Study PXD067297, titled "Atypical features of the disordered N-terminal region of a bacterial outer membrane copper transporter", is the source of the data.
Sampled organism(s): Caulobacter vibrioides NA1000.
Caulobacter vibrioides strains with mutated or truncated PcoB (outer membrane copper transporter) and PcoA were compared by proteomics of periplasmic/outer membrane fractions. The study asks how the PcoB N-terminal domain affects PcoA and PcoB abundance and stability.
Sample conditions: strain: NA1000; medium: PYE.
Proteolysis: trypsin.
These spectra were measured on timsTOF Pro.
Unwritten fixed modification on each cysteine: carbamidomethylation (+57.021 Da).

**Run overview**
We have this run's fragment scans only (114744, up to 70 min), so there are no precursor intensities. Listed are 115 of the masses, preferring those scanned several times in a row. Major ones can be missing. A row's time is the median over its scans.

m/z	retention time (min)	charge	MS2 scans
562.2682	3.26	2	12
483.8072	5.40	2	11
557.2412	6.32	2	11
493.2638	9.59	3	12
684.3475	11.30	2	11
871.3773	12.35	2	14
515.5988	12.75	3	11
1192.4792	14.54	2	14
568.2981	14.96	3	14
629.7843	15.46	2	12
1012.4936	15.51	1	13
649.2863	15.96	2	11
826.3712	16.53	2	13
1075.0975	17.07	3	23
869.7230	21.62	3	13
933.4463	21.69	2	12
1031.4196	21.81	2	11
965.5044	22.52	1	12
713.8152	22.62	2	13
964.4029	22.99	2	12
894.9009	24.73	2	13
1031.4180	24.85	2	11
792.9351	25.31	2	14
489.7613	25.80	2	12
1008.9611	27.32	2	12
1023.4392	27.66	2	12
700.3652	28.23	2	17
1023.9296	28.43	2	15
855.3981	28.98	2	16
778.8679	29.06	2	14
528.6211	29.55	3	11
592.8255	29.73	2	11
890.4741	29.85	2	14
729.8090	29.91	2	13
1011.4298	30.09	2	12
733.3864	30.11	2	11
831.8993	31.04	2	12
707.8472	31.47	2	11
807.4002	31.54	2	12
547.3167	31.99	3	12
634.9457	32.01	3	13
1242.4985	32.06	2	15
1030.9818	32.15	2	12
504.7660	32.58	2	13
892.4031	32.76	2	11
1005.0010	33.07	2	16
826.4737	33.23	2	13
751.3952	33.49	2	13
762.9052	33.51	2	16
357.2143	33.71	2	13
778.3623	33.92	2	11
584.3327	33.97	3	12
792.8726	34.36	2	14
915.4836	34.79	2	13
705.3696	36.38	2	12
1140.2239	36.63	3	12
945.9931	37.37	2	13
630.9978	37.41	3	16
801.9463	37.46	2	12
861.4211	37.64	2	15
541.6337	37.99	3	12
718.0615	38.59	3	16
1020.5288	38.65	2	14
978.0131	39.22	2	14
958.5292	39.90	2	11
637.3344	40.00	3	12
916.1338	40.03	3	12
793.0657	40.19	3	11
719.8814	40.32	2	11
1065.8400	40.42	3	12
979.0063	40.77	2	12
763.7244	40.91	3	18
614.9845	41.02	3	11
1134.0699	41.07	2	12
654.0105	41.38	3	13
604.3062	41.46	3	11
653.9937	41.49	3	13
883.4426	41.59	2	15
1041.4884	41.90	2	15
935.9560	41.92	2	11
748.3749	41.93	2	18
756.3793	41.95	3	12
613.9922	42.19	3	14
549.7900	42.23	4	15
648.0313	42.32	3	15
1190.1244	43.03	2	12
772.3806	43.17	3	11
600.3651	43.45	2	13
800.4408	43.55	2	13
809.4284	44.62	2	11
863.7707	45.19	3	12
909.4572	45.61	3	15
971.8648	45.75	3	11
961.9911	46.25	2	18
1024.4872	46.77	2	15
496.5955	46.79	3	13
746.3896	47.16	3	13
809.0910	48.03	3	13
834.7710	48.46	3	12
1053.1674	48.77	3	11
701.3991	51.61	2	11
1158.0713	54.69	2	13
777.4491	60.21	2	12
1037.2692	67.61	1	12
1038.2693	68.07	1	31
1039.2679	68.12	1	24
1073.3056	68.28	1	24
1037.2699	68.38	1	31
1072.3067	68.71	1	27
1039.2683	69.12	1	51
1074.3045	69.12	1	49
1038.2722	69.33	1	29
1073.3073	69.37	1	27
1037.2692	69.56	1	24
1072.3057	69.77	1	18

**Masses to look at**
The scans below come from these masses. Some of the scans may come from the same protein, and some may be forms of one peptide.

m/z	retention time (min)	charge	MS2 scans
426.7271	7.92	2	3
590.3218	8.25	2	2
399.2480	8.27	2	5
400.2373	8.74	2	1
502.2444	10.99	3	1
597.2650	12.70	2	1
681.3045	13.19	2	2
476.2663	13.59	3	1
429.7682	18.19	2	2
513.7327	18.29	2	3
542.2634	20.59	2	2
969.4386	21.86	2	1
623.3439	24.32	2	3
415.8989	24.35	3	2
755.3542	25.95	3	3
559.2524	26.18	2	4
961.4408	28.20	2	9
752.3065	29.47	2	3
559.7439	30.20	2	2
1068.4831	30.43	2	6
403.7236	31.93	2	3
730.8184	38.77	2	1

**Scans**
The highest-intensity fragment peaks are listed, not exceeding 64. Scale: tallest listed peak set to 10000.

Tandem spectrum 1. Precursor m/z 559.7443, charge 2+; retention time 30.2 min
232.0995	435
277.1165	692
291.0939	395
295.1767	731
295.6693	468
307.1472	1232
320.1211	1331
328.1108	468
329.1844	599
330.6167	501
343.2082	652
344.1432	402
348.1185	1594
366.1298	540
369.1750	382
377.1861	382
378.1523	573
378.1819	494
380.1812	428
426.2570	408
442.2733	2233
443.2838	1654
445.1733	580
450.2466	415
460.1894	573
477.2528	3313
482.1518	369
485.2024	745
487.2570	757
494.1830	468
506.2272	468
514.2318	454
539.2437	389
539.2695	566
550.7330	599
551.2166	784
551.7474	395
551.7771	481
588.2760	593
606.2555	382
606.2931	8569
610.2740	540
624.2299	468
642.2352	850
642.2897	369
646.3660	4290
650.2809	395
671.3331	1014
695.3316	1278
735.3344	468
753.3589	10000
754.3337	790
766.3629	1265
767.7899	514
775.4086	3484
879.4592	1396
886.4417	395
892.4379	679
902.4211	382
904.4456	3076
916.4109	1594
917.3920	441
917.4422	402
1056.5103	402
Candidate sequences:
* N[Deamidated]SYFEVACK: high
Assignments:
mz,ion
277.1165,internal FE
307.1472,y2
348.1185,b3-H2O
366.1298,b3
377.1861,y6^2+
378.1819,y3
460.1894,internal EVAC
477.2528,y4
550.7330,prec-H2O^2+
588.2760,y5-H2O
606.2931,y5
624.2299,b5-H2O
642.2352,b5
753.3589,y6
916.4109,y7

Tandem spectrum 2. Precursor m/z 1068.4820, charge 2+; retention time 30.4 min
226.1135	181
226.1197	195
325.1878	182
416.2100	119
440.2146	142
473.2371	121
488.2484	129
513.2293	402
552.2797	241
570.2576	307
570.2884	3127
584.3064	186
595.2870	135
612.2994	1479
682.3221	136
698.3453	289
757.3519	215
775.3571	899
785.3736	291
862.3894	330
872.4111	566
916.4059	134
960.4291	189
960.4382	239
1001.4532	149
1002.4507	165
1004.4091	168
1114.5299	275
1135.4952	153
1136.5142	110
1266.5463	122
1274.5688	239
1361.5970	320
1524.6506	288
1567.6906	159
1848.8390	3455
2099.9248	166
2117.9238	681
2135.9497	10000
Candidate sequences:
* DTAPQVYSCLESSQPGPDGK: high
Assignments:
mz,ion
226.1197,internal PQ
325.1878,internal PQV
416.2100,y4
473.2371,y5
488.2484,internal PQVY
513.2293,b5
552.2797,y6-H2O
570.2884,y6
584.3064,a6
612.2994,b6
698.3453,y7
757.3519,b7-H2O
775.3571,b7
785.3736,y8
862.3894,b8
872.4111,y9
916.4059,y17-NH3^2+
960.4382,y18^2+
1001.4532,y10
1002.4507,y19-NH3^2+
1004.4091,b9-H2O
1114.5299,y11
1135.4952,b10
1274.5688,y12
1361.5970,y13
1524.6506,y14
1848.8390,y17
2135.9497,prec

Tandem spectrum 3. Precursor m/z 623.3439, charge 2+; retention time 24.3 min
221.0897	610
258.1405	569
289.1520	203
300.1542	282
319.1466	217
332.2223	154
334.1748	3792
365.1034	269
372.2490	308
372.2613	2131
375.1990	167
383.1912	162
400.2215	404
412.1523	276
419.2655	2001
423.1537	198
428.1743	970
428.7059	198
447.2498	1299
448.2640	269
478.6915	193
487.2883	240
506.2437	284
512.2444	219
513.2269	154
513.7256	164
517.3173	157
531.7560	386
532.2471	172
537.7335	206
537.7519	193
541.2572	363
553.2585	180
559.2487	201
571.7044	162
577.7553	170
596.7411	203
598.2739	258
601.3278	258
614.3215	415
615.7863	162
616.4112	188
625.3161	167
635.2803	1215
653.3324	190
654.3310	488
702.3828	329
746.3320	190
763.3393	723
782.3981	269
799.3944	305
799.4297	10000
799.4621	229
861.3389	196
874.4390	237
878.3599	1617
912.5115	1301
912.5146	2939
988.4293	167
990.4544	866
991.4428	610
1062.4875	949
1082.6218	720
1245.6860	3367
Candidate sequences:
* YGLLPTNDPKK: high
Assignments:
mz,ion
221.0897,b2
334.1748,b3
372.2613,y3
400.2215,y7^2+
487.2883,y4
601.3278,y5
702.3828,y6
782.3981,y7-NH3
799.4297,y7
874.4390,b8
912.5146,y8
1082.6218,y10
1245.6860,prec

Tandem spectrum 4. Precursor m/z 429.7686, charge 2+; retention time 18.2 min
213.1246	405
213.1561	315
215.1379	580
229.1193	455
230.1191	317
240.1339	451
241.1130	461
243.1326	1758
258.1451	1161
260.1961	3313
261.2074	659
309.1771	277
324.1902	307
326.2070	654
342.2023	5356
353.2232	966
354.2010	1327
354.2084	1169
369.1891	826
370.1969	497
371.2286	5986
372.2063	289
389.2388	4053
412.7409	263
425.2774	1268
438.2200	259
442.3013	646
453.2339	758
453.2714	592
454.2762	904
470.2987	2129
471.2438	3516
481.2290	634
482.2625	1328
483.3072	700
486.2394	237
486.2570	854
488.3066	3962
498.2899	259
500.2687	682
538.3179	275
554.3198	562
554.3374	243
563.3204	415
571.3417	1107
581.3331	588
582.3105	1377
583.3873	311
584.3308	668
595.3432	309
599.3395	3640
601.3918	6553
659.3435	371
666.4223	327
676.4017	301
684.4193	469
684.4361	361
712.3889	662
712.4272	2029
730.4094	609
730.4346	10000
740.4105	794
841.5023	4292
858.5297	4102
Candidate sequences:
* KEIVELK: high
Assignments:
mz,ion
215.1379,internal EI-CO
229.1193,internal VE
240.1339,b2-H2O
243.1326,internal EI
258.1451,b2
260.1961,y2
324.1902,internal EIV-H2O
342.2023,internal EIV
354.2010,b3-NH3
371.2286,b3
389.2388,y3
442.3013,a4
453.2714,b4-NH3
470.2987,b4
471.2438,internal EIVE
488.3066,y4
571.3417,a5
581.3331,b5-H2O
582.3105,b5-NH3
583.3873,y5-H2O
599.3395,b5
601.3918,y5
712.4272,b6
730.4346,y6
858.5297,prec

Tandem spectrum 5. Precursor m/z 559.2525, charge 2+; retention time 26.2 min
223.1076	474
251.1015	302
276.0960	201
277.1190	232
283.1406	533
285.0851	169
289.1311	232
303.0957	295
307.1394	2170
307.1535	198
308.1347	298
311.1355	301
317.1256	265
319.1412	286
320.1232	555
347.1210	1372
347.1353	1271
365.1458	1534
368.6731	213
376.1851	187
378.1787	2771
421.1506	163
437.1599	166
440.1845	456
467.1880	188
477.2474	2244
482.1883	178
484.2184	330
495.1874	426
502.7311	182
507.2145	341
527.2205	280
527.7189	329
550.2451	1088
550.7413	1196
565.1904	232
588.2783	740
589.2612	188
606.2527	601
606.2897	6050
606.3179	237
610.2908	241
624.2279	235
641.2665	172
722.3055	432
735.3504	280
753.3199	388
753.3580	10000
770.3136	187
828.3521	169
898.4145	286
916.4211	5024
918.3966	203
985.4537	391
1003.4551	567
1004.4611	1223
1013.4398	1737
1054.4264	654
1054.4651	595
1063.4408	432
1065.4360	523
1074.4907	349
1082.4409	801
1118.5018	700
Relative to scan 1, this peptide measures about 0.98 Da lighter. Recurring here: that scan's y2, y3, y4, y5, y6 and y7. Moved by the same mass: that scan's b3 to 365.1458.
Candidate sequences:
* NSYFEVACK: high
Assignments:
mz,ion
223.1076,internal SY-CO
251.1015,internal SY
277.1190,internal FE
289.1311,y2-H2O
307.1394,y2
311.1355,internal YF
347.1353,b3-H2O
365.1458,b3
368.6731,y6-NH3^2+
376.1851,internal FEV
378.1787,y3
477.2474,y4
495.1874,b4-NH3
550.2451,prec-H2O^2+
550.7413,prec-NH3^2+
588.2783,y5-H2O
589.2612,y5-NH3
606.2897,y5
624.2279,b5-NH3
722.3055,b6-H2O
735.3504,y6-H2O
753.3580,y6
898.4145,y7-H2O
916.4211,y7
985.4537,y8-H2O
1003.4551,y8

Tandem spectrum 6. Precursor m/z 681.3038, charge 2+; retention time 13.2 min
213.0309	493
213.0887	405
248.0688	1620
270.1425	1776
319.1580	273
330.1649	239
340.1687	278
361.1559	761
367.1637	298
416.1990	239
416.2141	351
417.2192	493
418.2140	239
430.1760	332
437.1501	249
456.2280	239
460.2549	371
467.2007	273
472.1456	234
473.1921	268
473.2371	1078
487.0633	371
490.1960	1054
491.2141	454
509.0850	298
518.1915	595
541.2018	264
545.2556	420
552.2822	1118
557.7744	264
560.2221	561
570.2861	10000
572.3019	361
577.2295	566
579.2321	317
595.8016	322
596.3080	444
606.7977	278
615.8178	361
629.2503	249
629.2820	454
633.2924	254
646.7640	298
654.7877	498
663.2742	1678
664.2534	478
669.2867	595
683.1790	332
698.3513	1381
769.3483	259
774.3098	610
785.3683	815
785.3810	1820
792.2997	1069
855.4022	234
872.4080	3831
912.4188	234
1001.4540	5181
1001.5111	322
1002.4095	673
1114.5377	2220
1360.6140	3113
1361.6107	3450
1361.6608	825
Compared with scan 2, the neutral mass is about 774.36 Da lighter. Recurring here: scan 2's y4, y5, y6, y7, y8, y9, y10 and y11.
Candidate sequences:
* SCLESSQPGPDGK: high
Assignments:
mz,ion
213.0887,internal PD
248.0688,b2
319.1580,y3
330.1649,internal LES
361.1559,b3
367.1637,internal PGPD
416.2141,y4
473.2371,y5
490.1960,b4
552.2822,y6-H2O
557.7744,y11^2+
570.2861,y6
577.2295,b5
629.2820,y12-NH3^2+
664.2534,b6
698.3513,y7
774.3098,b7-H2O
785.3810,y8
872.4080,y9
1001.4540,y10
1114.5377,y11

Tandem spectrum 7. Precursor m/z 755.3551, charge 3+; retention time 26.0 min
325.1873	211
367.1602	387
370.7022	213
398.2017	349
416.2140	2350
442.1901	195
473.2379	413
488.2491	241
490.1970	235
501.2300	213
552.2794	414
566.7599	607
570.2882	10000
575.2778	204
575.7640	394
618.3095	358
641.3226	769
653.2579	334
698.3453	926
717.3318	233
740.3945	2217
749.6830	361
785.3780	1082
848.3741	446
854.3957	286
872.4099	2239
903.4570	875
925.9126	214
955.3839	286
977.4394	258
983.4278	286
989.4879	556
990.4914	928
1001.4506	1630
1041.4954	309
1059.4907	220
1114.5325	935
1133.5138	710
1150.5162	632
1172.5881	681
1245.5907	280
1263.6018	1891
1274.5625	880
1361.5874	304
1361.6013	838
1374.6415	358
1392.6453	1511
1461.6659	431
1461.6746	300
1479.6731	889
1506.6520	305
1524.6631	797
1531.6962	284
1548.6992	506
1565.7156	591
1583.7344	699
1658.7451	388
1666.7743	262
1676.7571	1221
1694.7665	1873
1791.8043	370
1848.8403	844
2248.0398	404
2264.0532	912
Relative to scan 2, the neutral mass is about 128.09 Da heavier. The peaks in common include scan 2's y7, y8, y9, y10, y11, y12, y13 and y14. Moved by the same mass: that scan's b5 to 641.3226 (b6 here), b6 to 740.3945 (b7 here), b7 to 903.4570 (b8 here), b8 to 990.4914 (b9 here), b10 to 1263.6018 (b11 here).
Candidate sequences:
* KDTAPQVYSCLESSQPGPDGK: high
Assignments:
mz,ion
325.1873,internal PQV
367.1602,internal PGPD
370.7022,b7^2+
398.2017,b4-H2O
416.2140,b4
473.2379,y5
488.2491,internal PQVY
490.1970,internal SCLE
501.2300,y10^2+
552.2794,y6-H2O
566.7599,b10-H2O^2+
570.2882,y6
575.2778,internal PQVYS
575.7640,b10^2+
641.3226,b6
698.3453,y7
740.3945,b7
749.6830,prec-NH3^3+
785.3780,y8
854.3957,y9-H2O
872.4099,y9
903.4570,b8
990.4914,b9
1001.4506,y10
1114.5325,y11
1150.5162,b10
1245.5907,b11-H2O
1263.6018,b11
1274.5625,y12
1361.6013,y13
1374.6415,b12-H2O
1392.6453,b12
1461.6659,b13-H2O
1479.6731,b13
1506.6520,y14-H2O
1524.6631,y14
1548.6992,b14-H2O
1666.7743,a15
1676.7571,b15-H2O
1694.7665,b15
1791.8043,b16
1848.8403,b17
2264.0532,prec

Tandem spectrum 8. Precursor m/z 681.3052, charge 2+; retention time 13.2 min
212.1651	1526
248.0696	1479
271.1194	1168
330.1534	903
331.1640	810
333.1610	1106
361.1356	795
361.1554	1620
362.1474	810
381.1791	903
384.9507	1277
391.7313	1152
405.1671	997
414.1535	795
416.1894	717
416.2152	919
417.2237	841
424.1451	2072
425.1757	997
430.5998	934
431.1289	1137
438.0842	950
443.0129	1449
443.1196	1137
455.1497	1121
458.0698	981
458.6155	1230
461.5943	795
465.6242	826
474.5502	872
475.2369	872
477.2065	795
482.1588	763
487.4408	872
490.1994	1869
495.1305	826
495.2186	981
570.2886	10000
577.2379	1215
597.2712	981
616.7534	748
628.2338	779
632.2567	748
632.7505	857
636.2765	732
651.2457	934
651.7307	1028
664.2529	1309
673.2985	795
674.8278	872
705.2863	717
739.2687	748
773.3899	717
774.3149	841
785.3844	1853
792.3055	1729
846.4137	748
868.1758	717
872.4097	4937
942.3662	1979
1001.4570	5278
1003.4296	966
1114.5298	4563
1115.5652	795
The same precursor as scan 6 and at about the same time. The peaks in common include that scan's b5, b6, y4, y6, y8, y9, y10 and y11.
Candidate sequences:
* SCLESSQPGPDGK: high
Assignments:
mz,ion
248.0696,b2
333.1610,a3
361.1554,b3
416.2152,y4
490.1994,b4
570.2886,y6
577.2379,b5
664.2529,b6
774.3149,b7-H2O
785.3844,y8
792.3055,b7
872.4097,y9
1001.4570,y10
1114.5298,y11

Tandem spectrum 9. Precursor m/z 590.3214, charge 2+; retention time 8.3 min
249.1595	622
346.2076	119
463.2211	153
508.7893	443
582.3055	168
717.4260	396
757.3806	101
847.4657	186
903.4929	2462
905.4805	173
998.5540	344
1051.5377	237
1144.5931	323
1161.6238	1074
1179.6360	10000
Candidate sequences:
* YIGEDKKAGAK: high
Assignments:
mz,ion
249.1595,a2
346.2076,y4
463.2211,b4
508.7893,y10^2+
717.4260,y7
903.4929,y9
905.4805,b8
998.5540,y10-H2O
1179.6360,prec

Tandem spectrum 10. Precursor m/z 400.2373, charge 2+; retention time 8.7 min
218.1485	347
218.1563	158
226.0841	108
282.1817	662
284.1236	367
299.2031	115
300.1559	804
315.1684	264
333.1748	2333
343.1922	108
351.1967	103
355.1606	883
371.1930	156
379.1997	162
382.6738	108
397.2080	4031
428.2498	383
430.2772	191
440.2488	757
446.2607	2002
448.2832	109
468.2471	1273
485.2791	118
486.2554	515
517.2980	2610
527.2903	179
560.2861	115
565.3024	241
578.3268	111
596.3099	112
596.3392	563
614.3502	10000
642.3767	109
Candidate sequences:
* GKPAIDAK: high
Assignments:
mz,ion
218.1485,y2
282.1817,internal PAI
300.1559,internal AID
315.1684,y3-H2O
333.1748,y3
371.1930,internal AIDA
397.2080,internal PAID
428.2498,y4-H2O
446.2607,y4
468.2471,internal PAIDA
517.2980,y5
565.3024,b6-NH3
596.3392,y6-H2O
614.3502,y6

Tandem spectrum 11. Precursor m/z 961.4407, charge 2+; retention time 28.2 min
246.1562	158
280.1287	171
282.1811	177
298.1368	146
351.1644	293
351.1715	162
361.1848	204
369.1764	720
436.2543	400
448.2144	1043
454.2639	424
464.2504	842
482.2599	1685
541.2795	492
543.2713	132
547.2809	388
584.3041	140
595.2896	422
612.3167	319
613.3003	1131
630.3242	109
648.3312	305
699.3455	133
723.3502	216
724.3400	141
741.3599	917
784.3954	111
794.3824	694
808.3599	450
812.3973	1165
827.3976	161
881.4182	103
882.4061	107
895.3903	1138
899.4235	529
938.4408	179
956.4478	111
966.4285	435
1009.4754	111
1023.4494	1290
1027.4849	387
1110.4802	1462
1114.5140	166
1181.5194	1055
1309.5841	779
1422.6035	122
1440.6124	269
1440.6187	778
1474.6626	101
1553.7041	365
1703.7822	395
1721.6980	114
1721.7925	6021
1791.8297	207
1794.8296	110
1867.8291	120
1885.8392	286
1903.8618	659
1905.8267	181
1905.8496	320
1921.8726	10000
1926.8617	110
Candidate sequences:
* EAPAIMQASGASCTVSDAR: medium
* EAPALMQASGASCTVSDAR: very low
Assignments, assuming the first:
mz,ion
246.1562,y2
280.1287,b3-H2O
282.1811,internal PAI
298.1368,b3
351.1644,b4-H2O
361.1848,y3
369.1764,b4
448.2144,y4
454.2639,a5
464.2504,b5-H2O
482.2599,b5
541.2795,internal PAIMQ
547.2809,y5
595.2896,b6-H2O
612.3167,internal PAIMQA
613.3003,b6
630.3242,y6-H2O
648.3312,y6
723.3502,b7-H2O
741.3599,b7
784.3954,a8
794.3824,b8-H2O
808.3599,y7
812.3973,b8
881.4182,b9-H2O
882.4061,b9-NH3
895.3903,y8
899.4235,b9
938.4408,b10-H2O
956.4478,b10
966.4285,y9
1009.4754,b11-H2O
1023.4494,y10
1027.4849,b11
1110.4802,y11
1114.5140,b12
1181.5194,y12
1309.5841,y13
1422.6035,y14-H2O
1440.6187,y14
1474.6626,b15
1553.7041,y15
1703.7822,y17-H2O
1721.7925,y17
1921.8726,prec

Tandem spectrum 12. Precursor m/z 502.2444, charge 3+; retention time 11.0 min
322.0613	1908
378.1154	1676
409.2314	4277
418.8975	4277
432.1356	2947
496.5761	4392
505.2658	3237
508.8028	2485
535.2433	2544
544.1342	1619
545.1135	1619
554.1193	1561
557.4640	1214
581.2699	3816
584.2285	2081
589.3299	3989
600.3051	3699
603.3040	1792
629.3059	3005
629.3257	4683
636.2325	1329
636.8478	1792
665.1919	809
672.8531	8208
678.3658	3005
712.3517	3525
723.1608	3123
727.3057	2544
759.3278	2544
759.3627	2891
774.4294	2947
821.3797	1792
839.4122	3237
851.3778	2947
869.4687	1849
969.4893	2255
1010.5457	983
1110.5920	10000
Candidate sequences:
* CSFTKKDTQYAR: fairly high
Assignments:
mz,ion
496.5761,prec-NH3^3+
505.2658,y8^2+
629.3257,y10^2+
672.8531,y11^2+
1110.5920,y9

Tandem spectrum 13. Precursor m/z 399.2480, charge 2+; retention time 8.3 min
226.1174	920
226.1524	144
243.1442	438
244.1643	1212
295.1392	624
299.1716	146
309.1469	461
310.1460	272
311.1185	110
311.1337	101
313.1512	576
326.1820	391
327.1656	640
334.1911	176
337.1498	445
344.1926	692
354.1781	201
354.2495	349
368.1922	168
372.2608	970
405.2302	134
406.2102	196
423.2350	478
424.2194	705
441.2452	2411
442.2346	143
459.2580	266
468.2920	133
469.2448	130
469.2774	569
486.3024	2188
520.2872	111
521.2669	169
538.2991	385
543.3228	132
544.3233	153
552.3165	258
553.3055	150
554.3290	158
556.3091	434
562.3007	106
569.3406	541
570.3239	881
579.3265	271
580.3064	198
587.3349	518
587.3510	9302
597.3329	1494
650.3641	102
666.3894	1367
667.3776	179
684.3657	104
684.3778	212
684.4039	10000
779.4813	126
Candidate sequences:
* LPTNKPK: high
Assignments:
mz,ion
243.1442,internal NK
244.1643,y2
295.1392,internal PTN-H2O
313.1512,internal PTN
326.1820,internal TNK-H2O
334.1911,y6-NH3^2+
344.1926,internal TNK
354.2495,y3-H2O
372.2608,y3
441.2452,internal PTNK
468.2920,y4-H2O
469.2774,y4-NH3
486.3024,y4
538.2991,internal PTNKP
554.3290,b5
569.3406,y5-H2O
570.3239,y5-NH3
587.3510,y5
666.3894,y6-H2O
667.3776,y6-NH3
684.4039,y6

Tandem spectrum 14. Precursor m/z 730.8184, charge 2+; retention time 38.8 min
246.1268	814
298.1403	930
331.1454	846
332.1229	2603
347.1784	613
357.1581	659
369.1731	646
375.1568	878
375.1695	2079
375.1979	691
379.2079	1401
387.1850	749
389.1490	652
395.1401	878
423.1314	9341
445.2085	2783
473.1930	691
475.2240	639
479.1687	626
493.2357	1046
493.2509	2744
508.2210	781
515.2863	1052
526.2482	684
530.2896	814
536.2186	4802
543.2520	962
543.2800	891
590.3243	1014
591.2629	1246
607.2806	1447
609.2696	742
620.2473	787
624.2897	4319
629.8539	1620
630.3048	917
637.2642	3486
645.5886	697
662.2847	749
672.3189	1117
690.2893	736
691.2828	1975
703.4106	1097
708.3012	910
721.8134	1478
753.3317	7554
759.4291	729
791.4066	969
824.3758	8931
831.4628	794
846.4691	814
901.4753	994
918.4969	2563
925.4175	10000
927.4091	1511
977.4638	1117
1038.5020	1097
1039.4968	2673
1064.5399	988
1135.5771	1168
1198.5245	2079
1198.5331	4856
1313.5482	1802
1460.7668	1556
Candidate sequences:
* FDCLTAEMNGFR: high
Assignments:
mz,ion
357.1581,internal CLT-H2O
375.1695,internal CLT
379.2079,y3
389.1490,internal DCL
395.1401,a3
423.1314,b3
493.2509,y4
508.2210,a4
536.2186,b4
609.2696,a5
624.2897,y5
637.2642,b5
690.2893,b6-H2O
708.3012,b6
721.8134,prec-H2O^2+
753.3317,y6
824.3758,y7
925.4175,y8
1038.5020,y9
1198.5331,y10
1313.5482,y11

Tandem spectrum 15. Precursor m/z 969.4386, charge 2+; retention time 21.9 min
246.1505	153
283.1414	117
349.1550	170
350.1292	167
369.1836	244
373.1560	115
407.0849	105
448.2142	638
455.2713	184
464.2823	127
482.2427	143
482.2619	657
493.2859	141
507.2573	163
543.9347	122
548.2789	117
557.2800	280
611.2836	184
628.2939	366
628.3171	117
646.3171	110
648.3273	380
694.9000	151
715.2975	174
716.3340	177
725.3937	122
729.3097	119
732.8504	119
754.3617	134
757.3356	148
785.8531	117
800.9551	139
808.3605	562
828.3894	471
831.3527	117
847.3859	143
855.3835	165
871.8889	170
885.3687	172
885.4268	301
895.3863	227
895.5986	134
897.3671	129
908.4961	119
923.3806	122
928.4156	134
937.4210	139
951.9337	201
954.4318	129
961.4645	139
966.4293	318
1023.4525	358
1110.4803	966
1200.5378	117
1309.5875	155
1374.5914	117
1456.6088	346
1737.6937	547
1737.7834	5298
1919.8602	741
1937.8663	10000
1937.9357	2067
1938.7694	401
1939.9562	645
Candidate sequences:
* EAPAIM[Oxidation]QASGASCTVSDAR: medium
* EAPALM[Oxidation]QASGASCTVSDAR: very low
Assignments, assuming the first:
mz,ion
448.2142,y4
482.2619,b5
611.2836,b6-H2O
648.3273,y6
808.3605,y7
828.3894,b8
895.3863,y8
954.4318,b10-H2O
966.4293,y9
1023.4525,y10
1110.4803,y11
1309.5875,y13
1456.6088,y14
1737.7834,y17
1937.8663,prec

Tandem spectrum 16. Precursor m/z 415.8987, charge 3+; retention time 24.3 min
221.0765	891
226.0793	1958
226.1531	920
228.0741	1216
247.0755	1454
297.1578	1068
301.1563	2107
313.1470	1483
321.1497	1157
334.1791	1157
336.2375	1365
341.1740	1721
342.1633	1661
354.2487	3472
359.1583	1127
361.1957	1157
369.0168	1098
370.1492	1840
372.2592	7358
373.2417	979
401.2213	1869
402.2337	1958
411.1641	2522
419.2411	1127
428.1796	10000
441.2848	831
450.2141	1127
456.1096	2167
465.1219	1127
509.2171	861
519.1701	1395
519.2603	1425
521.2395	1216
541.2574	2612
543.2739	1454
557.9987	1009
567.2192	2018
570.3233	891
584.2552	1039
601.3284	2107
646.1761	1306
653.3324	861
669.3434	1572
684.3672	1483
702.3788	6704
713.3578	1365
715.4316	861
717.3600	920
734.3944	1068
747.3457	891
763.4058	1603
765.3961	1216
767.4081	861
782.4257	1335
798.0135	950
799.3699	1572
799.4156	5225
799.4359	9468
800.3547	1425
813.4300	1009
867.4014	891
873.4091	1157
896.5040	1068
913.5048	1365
Same neutral mass as scan 3, at another charge and at about the same time. Recurring here: scan 3's b3, y3, y5, y6 and y7.
Candidate sequences:
* YGLLPTNDPKK: high
Assignments:
mz,ion
334.1791,b3
354.2487,y3-H2O
372.2592,y3
428.1796,internal PTND
601.3284,y5
684.3672,y6-H2O
702.3788,y6
799.4359,y7

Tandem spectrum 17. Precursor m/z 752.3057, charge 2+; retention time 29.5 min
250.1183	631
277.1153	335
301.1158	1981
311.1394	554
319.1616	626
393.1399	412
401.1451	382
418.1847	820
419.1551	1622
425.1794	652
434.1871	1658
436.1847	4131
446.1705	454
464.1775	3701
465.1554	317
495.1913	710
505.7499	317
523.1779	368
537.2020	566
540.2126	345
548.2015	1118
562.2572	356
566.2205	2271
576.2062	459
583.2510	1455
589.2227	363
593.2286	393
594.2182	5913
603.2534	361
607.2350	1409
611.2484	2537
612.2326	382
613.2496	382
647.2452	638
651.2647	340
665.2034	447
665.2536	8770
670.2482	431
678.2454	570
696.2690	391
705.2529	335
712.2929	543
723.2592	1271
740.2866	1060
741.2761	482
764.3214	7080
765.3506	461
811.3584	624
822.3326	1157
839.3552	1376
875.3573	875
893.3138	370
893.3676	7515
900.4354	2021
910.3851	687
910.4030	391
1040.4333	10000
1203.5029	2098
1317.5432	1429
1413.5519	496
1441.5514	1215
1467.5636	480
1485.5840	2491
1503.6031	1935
Candidate sequences:
* ADNYFEVACDDGK: high
Assignments:
mz,ion
301.1158,b3
311.1394,internal YF
319.1616,y3
393.1399,internal DNY
425.1794,internal NYF
434.1871,y4
436.1847,a4
446.1705,b4-H2O
464.1775,b4
540.2126,internal DNYF
576.2062,y5-H2O
583.2510,a5
593.2286,b5-H2O
594.2182,y5
611.2484,b5
647.2452,y6-H2O
665.2536,y6
712.2929,a6
723.2592,b6-NH3
740.2866,b6
764.3214,y7
811.3584,a7
822.3326,b7-NH3
839.3552,b7
875.3573,y8-H2O
893.3676,y8
910.4030,b8
1040.4333,y9
1203.5029,y10
1317.5432,y11
1503.6031,prec

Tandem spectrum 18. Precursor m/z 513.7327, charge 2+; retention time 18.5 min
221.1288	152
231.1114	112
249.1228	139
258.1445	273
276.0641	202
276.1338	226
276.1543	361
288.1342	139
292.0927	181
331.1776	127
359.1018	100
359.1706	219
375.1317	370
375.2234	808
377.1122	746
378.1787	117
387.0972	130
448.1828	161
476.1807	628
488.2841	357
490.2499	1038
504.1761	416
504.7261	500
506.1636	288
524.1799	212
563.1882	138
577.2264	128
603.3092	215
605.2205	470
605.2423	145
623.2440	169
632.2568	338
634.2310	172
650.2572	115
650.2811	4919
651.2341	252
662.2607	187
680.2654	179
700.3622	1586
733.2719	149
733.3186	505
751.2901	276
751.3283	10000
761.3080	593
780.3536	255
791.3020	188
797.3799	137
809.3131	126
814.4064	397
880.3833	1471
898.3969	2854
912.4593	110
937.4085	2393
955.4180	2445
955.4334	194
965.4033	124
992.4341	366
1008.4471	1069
Candidate sequences:
* AGFTCDVEK: high
Assignments:
mz,ion
221.1288,internal FT-CO
231.1114,internal FT-H2O
249.1228,internal FT
258.1445,y2-H2O
276.0641,internal CD
276.1338,b3
276.1543,y2
359.1018,internal TCD-H2O
359.1706,b4-H2O
375.1317,internal CDV
375.2234,y3
377.1122,internal TCD
476.1807,internal TCDV
490.2499,y4
504.1761,internal CDVE
504.7261,prec-H2O^2+
524.1799,internal FTCD
634.2310,b6-H2O
650.2811,y5
733.3186,y6-H2O
751.3283,y6
880.3833,y7-H2O
898.3969,y7
937.4085,y8-H2O
955.4180,y8
Likely interfering peptide: DPNPDALER, 2+, precursor 513.75. Ions: y4 488.2841, y5 603.3092, y6 700.3622, y7 814.4064

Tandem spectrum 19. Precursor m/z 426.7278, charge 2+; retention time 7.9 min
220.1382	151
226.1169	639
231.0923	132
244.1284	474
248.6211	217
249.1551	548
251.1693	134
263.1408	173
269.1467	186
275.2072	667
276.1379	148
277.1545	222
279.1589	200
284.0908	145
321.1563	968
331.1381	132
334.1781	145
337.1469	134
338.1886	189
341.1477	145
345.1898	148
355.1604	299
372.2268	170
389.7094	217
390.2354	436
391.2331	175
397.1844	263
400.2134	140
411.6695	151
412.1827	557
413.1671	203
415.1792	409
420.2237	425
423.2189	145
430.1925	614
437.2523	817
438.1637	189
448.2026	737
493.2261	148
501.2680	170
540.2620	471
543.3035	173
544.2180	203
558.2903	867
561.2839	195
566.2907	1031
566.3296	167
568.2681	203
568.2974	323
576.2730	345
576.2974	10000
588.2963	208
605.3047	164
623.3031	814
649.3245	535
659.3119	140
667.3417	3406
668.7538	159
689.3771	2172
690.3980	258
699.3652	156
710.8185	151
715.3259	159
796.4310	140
Against scan 9, this peptide measures about 327.19 Da lighter. Shifted by that mass, divided by the ion's charge: scan 9's y7 to 390.2354 (y3 here), y9 to 576.2974 (y5 here), y10^2+ to 345.1898 (y6^2+ here).
Candidate sequences:
* YIGEDKK: fairly high
Assignments:
mz,ion
244.1284,internal DK
249.1551,a2
275.2072,y2
277.1545,b2
334.1781,b3
345.1898,y6^2+
372.2268,y3-H2O
390.2354,y3
415.1792,internal IGED
430.1925,internal GEDK
501.2680,y4-H2O
558.2903,y5-H2O
576.2974,y5
689.3771,y6

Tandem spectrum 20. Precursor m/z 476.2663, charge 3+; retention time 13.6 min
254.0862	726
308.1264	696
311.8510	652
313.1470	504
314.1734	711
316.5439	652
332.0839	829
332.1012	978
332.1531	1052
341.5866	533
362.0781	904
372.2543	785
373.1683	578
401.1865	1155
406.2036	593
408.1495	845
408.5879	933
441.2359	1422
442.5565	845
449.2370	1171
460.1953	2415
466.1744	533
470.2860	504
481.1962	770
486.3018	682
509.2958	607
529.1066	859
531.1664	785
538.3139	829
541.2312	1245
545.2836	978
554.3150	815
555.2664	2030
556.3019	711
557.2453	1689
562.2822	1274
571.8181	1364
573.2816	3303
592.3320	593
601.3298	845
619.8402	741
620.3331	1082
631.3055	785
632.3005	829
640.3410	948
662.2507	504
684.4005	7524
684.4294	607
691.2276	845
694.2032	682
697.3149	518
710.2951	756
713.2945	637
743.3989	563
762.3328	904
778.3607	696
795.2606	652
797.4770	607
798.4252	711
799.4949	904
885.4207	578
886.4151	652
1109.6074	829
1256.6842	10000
Compared with scan 13, this peptide measures about 629.30 Da heavier. Shared peaks include scan 13's y3, y4 and y6.
Candidate sequences:
* GIGGGCKLPTNKPK: fairly high
Assignments:
mz,ion
313.1470,internal PTN
332.1012,internal GGGC
372.2543,y3
486.3018,y4
571.8181,y10^2+
619.8402,y12-H2O^2+
620.3331,y12-NH3^2+
684.4005,y6
743.3989,b8
797.4770,y7
1256.6842,y12

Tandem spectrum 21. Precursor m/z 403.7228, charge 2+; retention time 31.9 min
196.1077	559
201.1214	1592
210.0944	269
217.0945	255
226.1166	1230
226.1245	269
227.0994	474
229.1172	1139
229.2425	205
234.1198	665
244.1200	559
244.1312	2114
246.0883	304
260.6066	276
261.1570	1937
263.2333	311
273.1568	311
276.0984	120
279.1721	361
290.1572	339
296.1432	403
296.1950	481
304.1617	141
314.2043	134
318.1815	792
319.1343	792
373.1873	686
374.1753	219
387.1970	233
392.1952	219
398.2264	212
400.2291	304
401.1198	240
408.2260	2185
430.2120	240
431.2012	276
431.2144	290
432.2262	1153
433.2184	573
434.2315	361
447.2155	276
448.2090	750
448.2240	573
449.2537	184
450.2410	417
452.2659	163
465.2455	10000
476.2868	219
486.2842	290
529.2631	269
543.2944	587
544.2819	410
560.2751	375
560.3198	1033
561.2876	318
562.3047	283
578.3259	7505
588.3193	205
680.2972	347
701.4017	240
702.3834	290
Candidate sequences:
* DLIGFNK: fairly high
Assignments:
mz,ion
201.1214,a2
229.1172,b2
244.1312,y2-NH3
261.1570,y2
314.2043,a3
318.1815,internal IGF
408.2260,y3
432.2262,internal IGFN
448.2240,y4-NH3
465.2455,y4
578.3259,y5

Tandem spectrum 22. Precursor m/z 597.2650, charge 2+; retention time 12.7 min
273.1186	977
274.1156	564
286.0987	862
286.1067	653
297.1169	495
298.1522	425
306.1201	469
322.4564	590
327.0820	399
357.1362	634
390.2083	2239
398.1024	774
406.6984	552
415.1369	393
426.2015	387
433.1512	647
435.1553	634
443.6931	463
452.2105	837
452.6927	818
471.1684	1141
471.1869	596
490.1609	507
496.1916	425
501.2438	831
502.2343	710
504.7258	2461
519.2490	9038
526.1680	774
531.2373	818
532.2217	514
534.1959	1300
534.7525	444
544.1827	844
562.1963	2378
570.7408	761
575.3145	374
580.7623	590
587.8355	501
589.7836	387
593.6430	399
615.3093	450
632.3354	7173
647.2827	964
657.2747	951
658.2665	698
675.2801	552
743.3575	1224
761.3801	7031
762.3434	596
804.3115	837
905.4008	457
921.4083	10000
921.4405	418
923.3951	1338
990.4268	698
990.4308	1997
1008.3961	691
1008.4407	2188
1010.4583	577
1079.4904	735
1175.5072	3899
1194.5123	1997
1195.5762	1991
Candidate sequences:
* GGASCEIENTR: high
Assignments:
mz,ion
273.1186,b4
390.2083,y3
415.1369,b5-H2O
433.1512,b5
452.2105,y7-H2O^2+
452.6927,y7-NH3^2+
501.2438,y4-H2O
502.2343,y4-NH3
504.7258,y8^2+
519.2490,y4
531.2373,y9-H2O^2+
534.1959,a6
544.1827,b6-H2O
562.1963,b6
615.3093,y5-NH3
632.3354,y5
647.2827,a7
657.2747,b7-H2O
675.2801,b7
743.3575,y6-H2O
761.3801,y6
804.3115,b8
921.4083,y7
990.4308,y8-H2O
1008.4407,y8
1079.4904,y9

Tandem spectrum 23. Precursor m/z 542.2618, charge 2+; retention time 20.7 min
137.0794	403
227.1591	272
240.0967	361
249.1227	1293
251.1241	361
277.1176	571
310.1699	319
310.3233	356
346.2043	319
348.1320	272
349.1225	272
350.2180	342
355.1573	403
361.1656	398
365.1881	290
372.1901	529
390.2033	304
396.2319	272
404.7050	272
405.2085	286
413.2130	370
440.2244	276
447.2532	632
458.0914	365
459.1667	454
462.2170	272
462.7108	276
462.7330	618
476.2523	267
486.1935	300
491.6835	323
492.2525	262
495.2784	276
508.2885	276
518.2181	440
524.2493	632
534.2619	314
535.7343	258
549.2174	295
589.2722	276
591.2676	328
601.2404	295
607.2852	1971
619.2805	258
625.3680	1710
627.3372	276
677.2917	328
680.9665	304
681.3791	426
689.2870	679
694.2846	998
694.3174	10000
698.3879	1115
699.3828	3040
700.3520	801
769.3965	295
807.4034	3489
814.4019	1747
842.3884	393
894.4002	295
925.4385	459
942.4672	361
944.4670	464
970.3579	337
Candidate sequences:
* EFLSCTQAK: high
Assignments:
mz,ion
249.1227,a2
277.1176,b2
346.2043,y3
372.1901,b3-H2O
390.2033,b3
447.2532,y4
589.2722,y5-H2O
607.2852,y5
677.2917,y6-NH3
694.3174,y6
807.4034,y7

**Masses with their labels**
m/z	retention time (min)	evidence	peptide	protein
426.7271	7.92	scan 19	YIGEDKK	Uncharacterized protein (A0A0H3C6R0)
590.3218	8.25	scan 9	YIGEDKKAGAK	Uncharacterized protein (A0A0H3C6R0)
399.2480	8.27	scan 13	LPTNKPK	Uncharacterized protein (A0A0H3C6R0)
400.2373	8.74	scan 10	GKPAIDAK	Uncharacterized protein (A0A0H3C6R0)
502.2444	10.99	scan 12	CSFTKKDTQYAR	Uncharacterized protein (A0A0H3C6R0)
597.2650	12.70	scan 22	GGASCEIENTR	Uncharacterized protein (A0A0H3C6R0)
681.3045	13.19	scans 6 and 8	SCLESSQPGPDGK	Uncharacterized protein (A0A0H3C6R0)
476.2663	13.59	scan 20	GIGGGCKLPTNKPK	Uncharacterized protein (A0A0H3C6R0)
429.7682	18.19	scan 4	KEIVELK	Uncharacterized protein (A0A0H3C6R0)
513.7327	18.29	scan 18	AGFTCDVEK	Uncharacterized protein (A0A0H3C6R0)
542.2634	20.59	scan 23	EFLSCTQAK	Uncharacterized protein (A0A0H3C6R0)
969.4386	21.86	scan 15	EAPAIM[Oxidation]QASGASCTVSDAR (I or L uncertain)	Uncharacterized protein (A0A0H3C6R0)
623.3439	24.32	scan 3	YGLLPTNDPKK	Uncharacterized protein (A0A0H3C6R0)
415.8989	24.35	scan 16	YGLLPTNDPKK	Uncharacterized protein (A0A0H3C6R0)
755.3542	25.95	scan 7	KDTAPQVYSCLESSQPGPDGK	Uncharacterized protein (A0A0H3C6R0)
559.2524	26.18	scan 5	NSYFEVACK	Uncharacterized protein (A0A0H3C6R0)
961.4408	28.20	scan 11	EAPAIMQASGASCTVSDAR (I or L uncertain)	Uncharacterized protein (A0A0H3C6R0)
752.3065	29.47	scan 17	ADNYFEVACDDGK	Uncharacterized protein (A0A0H3C6R0)
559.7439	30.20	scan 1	N[Deamidated]SYFEVACK	Uncharacterized protein (A0A0H3C6R0)
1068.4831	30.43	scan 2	DTAPQVYSCLESSQPGPDGK	Uncharacterized protein (A0A0H3C6R0)
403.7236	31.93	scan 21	DLIGFNK	Uncharacterized protein (A0A0H3C6R0)
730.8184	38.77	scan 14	FDCLTAEMNGFR	Uncharacterized protein (A0A0H3C6R0)

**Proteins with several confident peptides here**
- Scans 1, 2, 3, 4, 5, 6, 7, 8, 9, 10, 11, 12, 13, 14, 15, 16, 17, 18, 19, 20, 21, 22 and 23: 19 peptides of Uncharacterized protein (CCNA_00398, A0A0H3C6R0). These scans cover residues 34-41, 49-78, 96-116, 141-151, 159-167, 241-253, 305-330, 350-373, 377-383 and 429-451 of its 452 residues.